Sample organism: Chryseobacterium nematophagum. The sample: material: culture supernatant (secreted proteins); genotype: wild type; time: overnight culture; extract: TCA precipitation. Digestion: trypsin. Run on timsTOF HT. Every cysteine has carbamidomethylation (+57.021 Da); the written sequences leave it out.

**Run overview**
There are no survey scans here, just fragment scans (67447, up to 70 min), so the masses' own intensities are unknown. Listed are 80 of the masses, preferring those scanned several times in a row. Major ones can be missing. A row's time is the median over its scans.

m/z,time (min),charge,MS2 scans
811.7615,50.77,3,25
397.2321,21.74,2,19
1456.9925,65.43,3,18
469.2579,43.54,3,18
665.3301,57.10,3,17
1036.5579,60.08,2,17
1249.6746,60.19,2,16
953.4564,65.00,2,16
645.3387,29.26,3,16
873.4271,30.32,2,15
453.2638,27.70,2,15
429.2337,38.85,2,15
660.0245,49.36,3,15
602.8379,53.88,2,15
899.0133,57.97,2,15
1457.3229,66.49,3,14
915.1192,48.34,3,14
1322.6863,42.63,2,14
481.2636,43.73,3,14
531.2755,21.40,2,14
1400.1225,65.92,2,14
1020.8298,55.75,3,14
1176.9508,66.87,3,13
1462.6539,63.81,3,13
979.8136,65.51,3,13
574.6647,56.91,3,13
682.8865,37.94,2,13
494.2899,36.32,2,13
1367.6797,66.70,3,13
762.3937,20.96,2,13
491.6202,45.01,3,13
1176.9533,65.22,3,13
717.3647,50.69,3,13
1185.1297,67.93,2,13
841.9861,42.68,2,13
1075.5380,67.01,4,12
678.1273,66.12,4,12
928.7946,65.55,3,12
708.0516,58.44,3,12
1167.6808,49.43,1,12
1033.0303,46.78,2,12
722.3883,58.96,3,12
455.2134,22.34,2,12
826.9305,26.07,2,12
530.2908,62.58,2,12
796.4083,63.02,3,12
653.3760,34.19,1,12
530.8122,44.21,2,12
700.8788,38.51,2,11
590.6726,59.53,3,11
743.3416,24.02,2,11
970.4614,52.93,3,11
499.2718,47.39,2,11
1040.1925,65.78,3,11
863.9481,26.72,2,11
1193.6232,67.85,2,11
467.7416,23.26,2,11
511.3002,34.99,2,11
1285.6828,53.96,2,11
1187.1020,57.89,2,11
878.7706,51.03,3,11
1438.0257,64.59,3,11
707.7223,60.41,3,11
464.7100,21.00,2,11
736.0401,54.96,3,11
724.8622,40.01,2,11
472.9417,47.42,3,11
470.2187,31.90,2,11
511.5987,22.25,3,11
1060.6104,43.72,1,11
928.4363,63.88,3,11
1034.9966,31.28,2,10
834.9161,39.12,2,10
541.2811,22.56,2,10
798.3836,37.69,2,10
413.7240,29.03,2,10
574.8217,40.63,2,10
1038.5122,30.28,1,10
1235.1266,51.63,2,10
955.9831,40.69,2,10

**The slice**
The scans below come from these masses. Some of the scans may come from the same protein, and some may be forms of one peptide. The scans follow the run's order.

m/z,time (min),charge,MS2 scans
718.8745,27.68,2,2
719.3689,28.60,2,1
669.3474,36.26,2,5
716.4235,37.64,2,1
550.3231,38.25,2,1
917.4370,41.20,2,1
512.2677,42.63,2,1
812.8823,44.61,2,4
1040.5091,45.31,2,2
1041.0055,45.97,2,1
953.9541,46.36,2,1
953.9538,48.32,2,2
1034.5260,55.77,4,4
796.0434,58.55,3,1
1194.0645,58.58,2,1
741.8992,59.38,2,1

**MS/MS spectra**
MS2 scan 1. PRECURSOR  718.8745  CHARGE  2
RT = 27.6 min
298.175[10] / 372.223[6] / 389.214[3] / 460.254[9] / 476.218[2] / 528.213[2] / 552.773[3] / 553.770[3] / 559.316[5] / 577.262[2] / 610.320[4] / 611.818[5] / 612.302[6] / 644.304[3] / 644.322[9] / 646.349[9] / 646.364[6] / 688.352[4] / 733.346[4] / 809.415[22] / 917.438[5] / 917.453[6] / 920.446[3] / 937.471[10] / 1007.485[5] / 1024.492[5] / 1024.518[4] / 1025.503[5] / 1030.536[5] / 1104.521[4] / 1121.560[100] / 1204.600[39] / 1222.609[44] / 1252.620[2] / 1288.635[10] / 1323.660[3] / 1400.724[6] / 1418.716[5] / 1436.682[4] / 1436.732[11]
Peak identities:
  389.214 y(4)
  460.254 y(5)
  559.316 y(6)
  646.349 y(7)
  809.415 y(8)
  937.471 y(9)
  1024.518 y(10)
  1121.560 y(11)
  1222.609 y(12)
  611.818 y(12)^2
  1323.660 y(13)
  920.446 y(9)-NH3
  1007.485 y(10)-NH3
  1104.521 y(11)-NH3
  552.773 y(11)-NH3^2
  1204.600 y(12)-H2O
  298.175 b(3)-H2O
  610.320 b(6)-H2O
  1030.536 b(10)-H2O
  1436.732 precursor
  476.218 internal-PSQY
Best candidate: ITTPSQYSVAANGK
Confidence in the match: 0.99
Source protein: Aminopeptidase N (D1632_13225, A0A3M7L965)

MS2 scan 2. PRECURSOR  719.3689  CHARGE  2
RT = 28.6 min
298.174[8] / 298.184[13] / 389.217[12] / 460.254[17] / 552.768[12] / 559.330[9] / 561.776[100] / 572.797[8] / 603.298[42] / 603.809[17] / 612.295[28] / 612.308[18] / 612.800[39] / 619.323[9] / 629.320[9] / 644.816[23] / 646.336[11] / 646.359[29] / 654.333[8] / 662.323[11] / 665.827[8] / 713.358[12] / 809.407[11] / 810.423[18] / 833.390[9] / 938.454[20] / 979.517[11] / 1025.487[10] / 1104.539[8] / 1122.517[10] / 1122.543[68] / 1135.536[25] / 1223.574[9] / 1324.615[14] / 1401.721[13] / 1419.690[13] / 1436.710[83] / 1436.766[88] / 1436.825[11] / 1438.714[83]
Relative to scan 1, this peptide measures about 0.99 Da heavier. The peaks in common include scan 1's y(4), y(5), y(6), y(7) and y(8). Shifted by that mass: scan 1's y(9) to 938.454, y(10) to 1025.487, y(11) to 1122.543, y(12) to 1223.574.
Peak identities:
  389.217 y(4)
  460.254 y(5)
  559.330 y(6)
  646.359 y(7)
  809.407 y(8)
  938.454 y(9)
  1025.487 y(10)
  1122.543 y(11)
  561.776 y(11)^2
  1223.574 y(12)
  612.295 y(12)^2
  1324.615 y(13)
  629.320 b(6)
  1104.539 y(11)-H2O
  552.768 y(11)-H2O^2
  603.298 y(12)-H2O^2
  298.174 b(3)-H2O
  612.800 y(12)^2 iso1
Best candidate: ITTPSQ(+0.98)YSVAANGK
Confidence in the match: 0.99
Source protein: Aminopeptidase N (D1632_13225, A0A3M7L965)

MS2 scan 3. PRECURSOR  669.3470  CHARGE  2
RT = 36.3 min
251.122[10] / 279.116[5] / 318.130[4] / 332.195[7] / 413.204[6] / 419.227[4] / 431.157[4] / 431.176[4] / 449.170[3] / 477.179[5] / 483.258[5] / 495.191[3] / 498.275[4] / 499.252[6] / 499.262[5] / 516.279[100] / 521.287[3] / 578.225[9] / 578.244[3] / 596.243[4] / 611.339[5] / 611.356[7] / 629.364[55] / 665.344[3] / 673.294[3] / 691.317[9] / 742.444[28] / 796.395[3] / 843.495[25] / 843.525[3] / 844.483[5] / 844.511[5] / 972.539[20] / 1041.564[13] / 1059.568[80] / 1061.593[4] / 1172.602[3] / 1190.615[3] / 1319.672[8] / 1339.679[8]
Peak identities:
  332.195 y(3)
  419.227 y(4)
  516.279 y(5)
  629.364 y(6)
  742.444 y(7)
  843.495 y(8)
  972.539 y(9)
  1059.568 y(10)
  1190.615 y(11)
  279.116 b(2)
  495.191 b(4)
  596.243 b(5)
  498.275 y(5)-H2O
  499.252 y(5)-NH3
  611.356 y(6)-H2O
  1041.564 y(10)-H2O
  521.287 y(10)-H2O^2
  1172.602 y(11)-H2O
  477.179 b(4)-H2O
  578.225 b(5)-H2O
  691.317 b(6)-H2O
  251.122 a(2)
  318.130 internal-SET
  449.170 internal-MSET
Best candidate: FMSETILPSGQK
Confidence in the match: 0.99
Source protein: Aminopeptidase N (D1632_13225, A0A3M7L965)

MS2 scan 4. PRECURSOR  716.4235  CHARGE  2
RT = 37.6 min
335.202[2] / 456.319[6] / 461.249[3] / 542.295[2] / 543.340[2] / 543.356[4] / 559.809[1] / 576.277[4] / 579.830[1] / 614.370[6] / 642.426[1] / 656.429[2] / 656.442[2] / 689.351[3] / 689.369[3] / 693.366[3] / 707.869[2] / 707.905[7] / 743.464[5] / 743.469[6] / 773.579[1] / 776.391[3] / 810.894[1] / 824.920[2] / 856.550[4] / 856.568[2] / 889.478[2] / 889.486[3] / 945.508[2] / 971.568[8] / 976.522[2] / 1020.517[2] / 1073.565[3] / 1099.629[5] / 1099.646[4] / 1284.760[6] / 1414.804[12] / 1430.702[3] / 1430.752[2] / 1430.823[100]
Peak identities:
  456.319 y(4)
  543.356 y(5)
  656.429 y(6)
  743.464 y(7)
  856.550 y(8)
  971.568 y(9)
  1099.629 y(10)
  614.370 y(11)^2
  1284.760 y(12)
  461.249 b(4)
  576.277 b(5)
  689.369 b(6)
  776.391 b(7)
  889.478 b(8)
  976.522 b(9)
  1073.565 b(10)
  707.905 precursor-NH3^2
Best candidate: FGKQDLSISPIVK
Confidence in the match: 0.90
Source protein: Type IX secretion system membrane protein PorP/SprF (D1632_05115, A0A3M7LFM6)

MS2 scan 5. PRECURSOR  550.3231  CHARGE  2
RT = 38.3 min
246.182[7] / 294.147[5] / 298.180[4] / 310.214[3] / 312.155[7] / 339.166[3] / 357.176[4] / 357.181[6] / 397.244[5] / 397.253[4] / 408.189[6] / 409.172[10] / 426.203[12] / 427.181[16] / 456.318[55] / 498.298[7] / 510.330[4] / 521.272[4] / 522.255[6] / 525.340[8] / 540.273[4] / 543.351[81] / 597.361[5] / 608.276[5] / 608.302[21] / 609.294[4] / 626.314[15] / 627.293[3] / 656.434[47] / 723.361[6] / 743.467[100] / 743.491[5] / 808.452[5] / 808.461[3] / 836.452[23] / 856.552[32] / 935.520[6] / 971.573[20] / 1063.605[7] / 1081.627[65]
Relative to scan 4, this peptide measures about 332.20 Da lighter. Recurring here: that scan's y(4), y(5), y(6), y(7), y(8) and y(9). Moved by the same mass: that scan's b(6) to 357.176 (b(3) here).
Peak identities:
  246.182 y(2)
  456.318 y(4)
  543.351 y(5)
  656.434 y(6)
  743.467 y(7)
  856.552 y(8)
  971.573 y(9)
  357.176 b(3)
  525.340 y(5)-H2O
  339.166 b(3)-H2O
  426.203 b(4)-H2O
  427.181 b(4)-NH3
  626.314 b(6)-H2O
  627.293 b(6)-NH3
  723.361 b(7)-H2O
  836.452 b(8)-H2O
  935.520 b(9)-H2O
  310.214 internal-PIV
  397.244 internal-SPIV
Best candidate: QDLSISPIVK
Confidence in the match: 0.99
Source protein: Type IX secretion system membrane protein PorP/SprF (D1632_05115, A0A3M7LFM6)

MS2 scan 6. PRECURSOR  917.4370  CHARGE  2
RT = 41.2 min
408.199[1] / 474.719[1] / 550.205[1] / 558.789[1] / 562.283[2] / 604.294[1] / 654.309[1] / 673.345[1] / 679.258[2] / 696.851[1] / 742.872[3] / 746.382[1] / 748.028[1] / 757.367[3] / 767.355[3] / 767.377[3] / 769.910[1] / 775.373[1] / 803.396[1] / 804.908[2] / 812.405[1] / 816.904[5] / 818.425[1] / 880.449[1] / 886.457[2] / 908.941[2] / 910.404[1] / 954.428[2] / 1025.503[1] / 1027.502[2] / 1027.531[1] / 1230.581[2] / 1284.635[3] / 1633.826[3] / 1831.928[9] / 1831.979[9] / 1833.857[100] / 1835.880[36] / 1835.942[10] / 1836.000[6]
Peak identities:
  604.294 y(6)
  767.355 y(7)
  880.449 y(8)
  1027.502 y(9)
  1284.635 y(11)
  742.872 y(13)^2
  550.205 b(5)
  679.258 b(6)
  954.428 b(8)
  1230.581 b(10)
  1833.857 precursor
Best candidate: SDFEAEKFIYADDVGK
Confidence in the match: 0.90
Source protein: Lipoprotein (D1632_15220, A0A3M7L8I1)

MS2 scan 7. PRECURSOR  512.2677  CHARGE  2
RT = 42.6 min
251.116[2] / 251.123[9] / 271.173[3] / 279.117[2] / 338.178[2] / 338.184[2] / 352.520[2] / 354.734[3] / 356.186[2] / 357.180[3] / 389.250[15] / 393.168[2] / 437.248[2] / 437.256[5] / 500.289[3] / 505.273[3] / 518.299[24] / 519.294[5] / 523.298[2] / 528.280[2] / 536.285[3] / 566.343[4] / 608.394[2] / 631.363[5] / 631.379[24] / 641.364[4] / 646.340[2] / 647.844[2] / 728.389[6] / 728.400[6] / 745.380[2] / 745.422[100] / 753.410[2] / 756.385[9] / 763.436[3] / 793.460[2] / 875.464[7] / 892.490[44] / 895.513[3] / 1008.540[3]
Peak identities:
  389.250 y(3)
  518.299 y(4)
  631.379 y(5)
  745.422 y(6)
  892.490 y(7)
  279.117 b(2)
  500.289 y(4)-H2O
  728.389 y(6)-NH3
  875.464 y(7)-NH3
  251.123 a(2)
  357.180 internal-NIE
Best candidate: MFNIETLR
Confidence in the match: 0.99
Source protein: Transcription termination factor Rho (rho, A0A3M7LFZ2)

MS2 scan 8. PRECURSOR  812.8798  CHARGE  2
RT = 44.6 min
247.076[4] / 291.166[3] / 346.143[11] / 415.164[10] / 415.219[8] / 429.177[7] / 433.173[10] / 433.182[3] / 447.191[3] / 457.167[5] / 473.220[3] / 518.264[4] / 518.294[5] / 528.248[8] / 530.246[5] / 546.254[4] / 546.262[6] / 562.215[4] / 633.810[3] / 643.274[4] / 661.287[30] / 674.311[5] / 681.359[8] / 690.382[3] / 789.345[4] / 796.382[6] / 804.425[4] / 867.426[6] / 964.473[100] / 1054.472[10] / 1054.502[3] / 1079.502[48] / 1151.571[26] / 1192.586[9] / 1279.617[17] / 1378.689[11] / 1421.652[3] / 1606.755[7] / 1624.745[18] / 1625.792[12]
Peak identities:
  291.166 y(3)
  518.294 y(5)
  681.359 y(6)
  796.382 y(7)
  867.426 y(8)
  964.473 y(9)
  1079.502 y(10)
  1192.586 y(11)
  1279.617 y(12)
  1378.689 y(13)
  247.076 b(2)
  346.143 b(3)
  433.173 b(4)
  546.262 b(5)
  661.287 b(6)
  415.164 b(4)-H2O
  528.248 b(5)-H2O
  643.274 b(6)-H2O
  518.264 a(5)
  1624.745 precursor
  415.219 internal-DVSL
  447.191 internal-PADY
  674.311 internal-PADYNI
Best candidate: MDVSLDPADYNISGK
Confidence in the match: 0.99
Source protein: Aminopeptidase N (D1632_13225, A0A3M7L965)

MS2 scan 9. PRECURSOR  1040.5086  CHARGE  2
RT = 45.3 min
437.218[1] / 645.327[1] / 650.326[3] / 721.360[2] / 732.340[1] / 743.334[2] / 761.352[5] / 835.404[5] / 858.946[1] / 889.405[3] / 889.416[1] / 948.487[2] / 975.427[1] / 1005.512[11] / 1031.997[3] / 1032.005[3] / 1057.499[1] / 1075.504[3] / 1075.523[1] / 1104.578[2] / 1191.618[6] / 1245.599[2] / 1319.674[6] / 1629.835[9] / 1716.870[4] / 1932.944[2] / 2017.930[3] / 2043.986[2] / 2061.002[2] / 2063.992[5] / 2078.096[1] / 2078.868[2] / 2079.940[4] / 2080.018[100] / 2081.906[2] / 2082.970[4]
Peak identities:
  437.218 y(3)
  650.326 y(5)
  721.360 y(6)
  835.404 y(7)
  948.487 y(8)
  1005.512 y(9)
  1104.578 y(10)
  1191.618 y(11)
  1319.674 y(12)
  1629.835 y(15)
  1716.870 y(16)
  858.946 y(16)^2
  1932.944 y(18)
  761.352 b(7)
  889.405 b(8)
  1075.504 b(10)
  1245.599 b(12)
  743.334 b(7)-H2O
  1057.499 b(10)-H2O
  1031.997 precursor-NH3^2
  2080.018 precursor
Best candidate: FSESPNVQSVGINANVFDR
Confidence in the match: 0.99
Source protein: Type IX secretion system membrane protein PorP/SprF (D1632_05115, A0A3M7LFM6)

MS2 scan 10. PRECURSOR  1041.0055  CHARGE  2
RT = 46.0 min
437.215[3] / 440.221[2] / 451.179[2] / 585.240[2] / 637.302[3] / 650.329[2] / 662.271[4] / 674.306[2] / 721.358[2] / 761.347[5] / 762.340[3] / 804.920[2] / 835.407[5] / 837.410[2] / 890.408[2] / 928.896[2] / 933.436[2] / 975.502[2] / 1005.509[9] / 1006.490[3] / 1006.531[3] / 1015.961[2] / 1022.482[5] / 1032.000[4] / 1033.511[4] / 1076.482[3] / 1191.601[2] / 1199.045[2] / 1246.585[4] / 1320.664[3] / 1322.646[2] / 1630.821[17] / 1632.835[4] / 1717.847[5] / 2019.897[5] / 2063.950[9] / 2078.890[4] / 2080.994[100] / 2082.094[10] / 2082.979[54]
Relative to scan 9, this peptide measures about 0.99 Da heavier. The peaks in common include that scan's b(7), y(3), y(5), y(6), y(7), y(9) and y(11). Shifted by that mass: that scan's b(10) to 1076.482, b(12) to 1246.585, y(12) to 1320.664, y(15) to 1630.821, y(16) to 1717.847.
Peak identities:
  437.215 y(3)
  650.329 y(5)
  721.358 y(6)
  835.407 y(7)
  1005.509 y(9)
  1191.601 y(11)
  1320.664 y(12)
  1630.821 y(15)
  1717.847 y(16)
  451.179 b(4)
  662.271 b(6)
  761.347 b(7)
  1076.482 b(10)
  1246.585 b(12)
  1032.000 precursor-H2O^2
  2080.994 precursor
Best candidate: FSESPNVQ(+0.98)SVGINANVFDR
Confidence in the match: 0.98
Source protein: Type IX secretion system membrane protein PorP/SprF (D1632_05115, A0A3M7LFM6)

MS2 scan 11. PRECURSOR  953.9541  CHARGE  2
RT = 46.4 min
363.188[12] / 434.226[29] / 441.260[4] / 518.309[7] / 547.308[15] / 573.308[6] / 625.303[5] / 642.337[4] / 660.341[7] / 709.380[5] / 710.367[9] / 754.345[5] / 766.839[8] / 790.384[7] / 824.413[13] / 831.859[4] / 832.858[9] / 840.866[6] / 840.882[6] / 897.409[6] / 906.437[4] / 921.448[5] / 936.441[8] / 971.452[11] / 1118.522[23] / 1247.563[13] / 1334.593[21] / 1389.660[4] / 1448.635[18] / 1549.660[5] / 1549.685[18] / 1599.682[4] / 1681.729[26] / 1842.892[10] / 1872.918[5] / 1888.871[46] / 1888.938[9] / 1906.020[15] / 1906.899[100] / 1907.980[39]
Peak identities:
  363.188 y(3)
  434.226 y(4)
  547.308 y(5)
  710.367 y(6)
  824.413 y(7)
  971.452 y(8)
  1118.522 y(9)
  1247.563 y(10)
  1334.593 y(11)
  1448.635 y(12)
  1549.685 y(13)
  840.866 y(14)^2
  897.409 y(15)^2
  573.308 b(5)
  660.341 b(6)
  766.839 y(13)-NH3^2
  831.859 y(14)-H2O^2
  1906.899 precursor
Best candidate: LLMTNSEFM(+15.99)NYLASEK
Confidence in the match: 0.99
Source protein: Aminopeptidase N (D1632_13225, A0A3M7L965)

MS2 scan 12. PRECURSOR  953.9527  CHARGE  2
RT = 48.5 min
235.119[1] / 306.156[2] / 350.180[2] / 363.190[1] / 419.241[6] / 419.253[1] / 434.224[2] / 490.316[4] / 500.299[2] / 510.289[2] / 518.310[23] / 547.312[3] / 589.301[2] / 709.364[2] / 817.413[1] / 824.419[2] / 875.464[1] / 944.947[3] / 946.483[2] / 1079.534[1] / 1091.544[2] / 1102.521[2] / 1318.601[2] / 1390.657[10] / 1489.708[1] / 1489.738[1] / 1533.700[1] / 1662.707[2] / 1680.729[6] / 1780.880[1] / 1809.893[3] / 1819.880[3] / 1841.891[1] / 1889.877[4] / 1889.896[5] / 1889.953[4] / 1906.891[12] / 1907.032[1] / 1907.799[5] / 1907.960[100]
The same precursor as scan 11, but 2 min later. A modification may sit on another residue here, which would move the fragments between the two sites. The peaks in common include that scan's y(3), y(4), y(5) and y(7).
Peak identities:
  363.190 y(3)
  434.224 y(4)
  547.312 y(5)
  824.419 y(7)
  1102.521 y(9)
  1318.601 y(11)
  1533.700 y(13)
  1680.729 y(14)
  589.301 b(5)
  1662.707 y(14)-H2O
  944.947 precursor-H2O^2
  1906.891 precursor
Best candidate: LLM(+15.99)TNSEFMNYLASEK
Confidence in the match: 0.90
Source protein: Aminopeptidase N (D1632_13225, A0A3M7L965)

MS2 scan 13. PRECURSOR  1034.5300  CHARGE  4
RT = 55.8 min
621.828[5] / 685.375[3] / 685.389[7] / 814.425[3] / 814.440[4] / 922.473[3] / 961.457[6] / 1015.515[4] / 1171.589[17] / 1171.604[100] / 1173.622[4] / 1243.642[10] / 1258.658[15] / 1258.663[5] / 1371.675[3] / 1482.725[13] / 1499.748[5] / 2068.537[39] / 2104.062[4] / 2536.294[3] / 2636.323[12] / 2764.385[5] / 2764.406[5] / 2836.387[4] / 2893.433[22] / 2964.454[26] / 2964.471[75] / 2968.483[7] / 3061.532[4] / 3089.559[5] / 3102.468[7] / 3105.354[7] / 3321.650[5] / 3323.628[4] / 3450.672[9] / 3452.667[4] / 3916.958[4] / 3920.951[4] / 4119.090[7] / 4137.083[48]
Peak identities: no ion series assigned
Best candidate: no confident match

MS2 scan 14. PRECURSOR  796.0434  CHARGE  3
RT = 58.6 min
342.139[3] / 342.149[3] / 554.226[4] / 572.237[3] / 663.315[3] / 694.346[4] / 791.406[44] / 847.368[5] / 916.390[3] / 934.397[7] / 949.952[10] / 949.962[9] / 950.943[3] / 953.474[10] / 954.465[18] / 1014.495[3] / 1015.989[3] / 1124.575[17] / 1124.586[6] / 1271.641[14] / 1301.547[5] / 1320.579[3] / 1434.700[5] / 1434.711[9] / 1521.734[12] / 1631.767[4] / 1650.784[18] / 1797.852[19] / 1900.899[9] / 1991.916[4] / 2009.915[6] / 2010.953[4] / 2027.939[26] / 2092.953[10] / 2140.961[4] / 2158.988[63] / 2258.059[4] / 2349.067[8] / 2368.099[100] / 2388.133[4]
Peak identities:
  694.346 y(5)
  791.406 y(6)
  954.465 y(7)
  1124.575 y(9)
  1271.641 y(10)
  1434.700 y(11)
  1521.734 y(12)
  1650.784 y(13)
  1797.852 y(14)
  949.952 y(15)^2
  2027.939 y(16)
  2158.988 y(17)
  2258.059 y(18)
  2009.915 y(16)-H2O
  2140.961 y(17)-H2O
  342.149 b(3)-NH3
  572.237 b(5)-NH3
  847.368 b(7)-H2O
  934.397 b(8)-H2O
  1301.547 b(11)-H2O
  2092.953 b(17)-H2O
Best candidate: QVMETFESYFGLYPFRDEK
Confidence in the match: 0.99
Source protein: Aminopeptidase N (D1632_13225, A0A3M7L965)

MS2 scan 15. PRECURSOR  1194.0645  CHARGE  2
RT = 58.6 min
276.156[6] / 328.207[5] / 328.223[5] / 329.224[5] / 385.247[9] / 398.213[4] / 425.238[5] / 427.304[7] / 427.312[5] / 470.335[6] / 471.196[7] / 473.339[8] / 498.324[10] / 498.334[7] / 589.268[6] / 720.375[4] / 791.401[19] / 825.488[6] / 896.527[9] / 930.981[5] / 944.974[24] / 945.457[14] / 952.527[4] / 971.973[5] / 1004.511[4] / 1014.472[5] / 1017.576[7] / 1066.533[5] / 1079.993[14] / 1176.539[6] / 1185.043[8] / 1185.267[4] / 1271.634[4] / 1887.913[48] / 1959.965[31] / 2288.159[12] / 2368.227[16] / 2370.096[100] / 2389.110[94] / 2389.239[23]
Peak identities:
  276.156 y(2)
  791.401 y(6)
  1271.634 y(10)
  1014.472 y(16)^2
  1079.993 y(17)^2
  589.268 b(5)
  471.196 b(4)-NH3
  1185.043 precursor-NH3^2
Best candidate: QVMETFESYFGLYPFRDEK at M+1
Confidence in the match: 0.90
Source protein: Aminopeptidase N (D1632_13225, A0A3M7L965)

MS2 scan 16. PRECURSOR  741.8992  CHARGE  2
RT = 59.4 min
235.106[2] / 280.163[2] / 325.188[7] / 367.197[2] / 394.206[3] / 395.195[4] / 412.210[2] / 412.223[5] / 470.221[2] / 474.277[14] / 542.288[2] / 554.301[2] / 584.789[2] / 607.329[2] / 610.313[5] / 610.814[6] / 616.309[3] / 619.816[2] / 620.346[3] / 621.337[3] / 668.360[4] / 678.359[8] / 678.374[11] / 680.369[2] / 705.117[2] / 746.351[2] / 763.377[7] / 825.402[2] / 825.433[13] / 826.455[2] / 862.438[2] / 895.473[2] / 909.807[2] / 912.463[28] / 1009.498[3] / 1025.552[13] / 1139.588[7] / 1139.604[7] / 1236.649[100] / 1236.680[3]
Peak identities:
  474.277 y(4)
  621.337 y(5)
  678.359 y(6)
  825.433 y(7)
  912.463 y(8)
  1025.552 y(9)
  1139.588 y(10)
  1236.649 y(11)
  668.360 y(12)^2
  862.438 b(8)
  1009.498 b(9)
  610.313 y(11)-NH3^2
  554.301 b(5)-NH3
  235.106 internal-SF
  325.188 internal-PNI
  616.309 internal-PNISFG
  610.814 y(11)-NH3^2 iso1
Best candidate: FVPNISFGFPVMK
Confidence in the match: 0.99
Source protein: Ribulose-phosphate 3-epimerase (rpe, A0A3M7LD02)

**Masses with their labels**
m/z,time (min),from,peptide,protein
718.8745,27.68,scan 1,ITTPSQYSVAANGK,Aminopeptidase N (A0A3M7L965)
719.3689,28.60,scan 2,ITTPSQ(+0.98)YSVAANGK,Aminopeptidase N (A0A3M7L965)
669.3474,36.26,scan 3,FMSETILPSGQK,Aminopeptidase N (A0A3M7L965)
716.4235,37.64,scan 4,FGKQDLSISPIVK,Type IX secretion system membrane protein PorP/SprF (A0A3M7LFM6)
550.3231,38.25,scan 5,QDLSISPIVK,Type IX secretion system membrane protein PorP/SprF (A0A3M7LFM6)
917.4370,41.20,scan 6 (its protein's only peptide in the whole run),SDFEAEKFIYADDVGK,Lipoprotein (A0A3M7L8I1) (rests on one peptide)
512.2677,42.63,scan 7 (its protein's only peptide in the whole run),MFNIETLR,rho (rests on one peptide)
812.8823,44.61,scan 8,MDVSLDPADYNISGK,Aminopeptidase N (A0A3M7L965)
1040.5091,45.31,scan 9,FSESPNVQSVGINANVFDR,Type IX secretion system membrane protein PorP/SprF (A0A3M7LFM6)
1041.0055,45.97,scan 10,FSESPNVQ(+0.98)SVGINANVFDR,Type IX secretion system membrane protein PorP/SprF (A0A3M7LFM6)
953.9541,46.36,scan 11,LLMTNSEFM(+15.99)NYLASEK,Aminopeptidase N (A0A3M7L965)
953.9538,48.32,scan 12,LLM(+15.99)TNSEFMNYLASEK,Aminopeptidase N (A0A3M7L965)
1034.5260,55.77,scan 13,unlabelled,-
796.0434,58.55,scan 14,QVMETFESYFGLYPFRDEK,Aminopeptidase N (A0A3M7L965)
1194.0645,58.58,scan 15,QVMETFESYFGLYPFRDEK at M+1,Aminopeptidase N (A0A3M7L965)
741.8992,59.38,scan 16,FVPNISFGFPVMK,rpe

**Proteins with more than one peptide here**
- Scans 1, 2, 3, 8, 11, 12, 14 and 15: 5 peptides of Aminopeptidase N (D1632_13225, A0A3M7L965). These scans cover residues 60-74, 190-215, 274-292 and 360-375 of its 641 residues.
- Scans 4, 5, 9 and 10: 3 peptides of Type IX secretion system membrane protein PorP/SprF (D1632_05115, A0A3M7LFM6). These scans cover residues 61-79 and 257-269 of its 315 residues.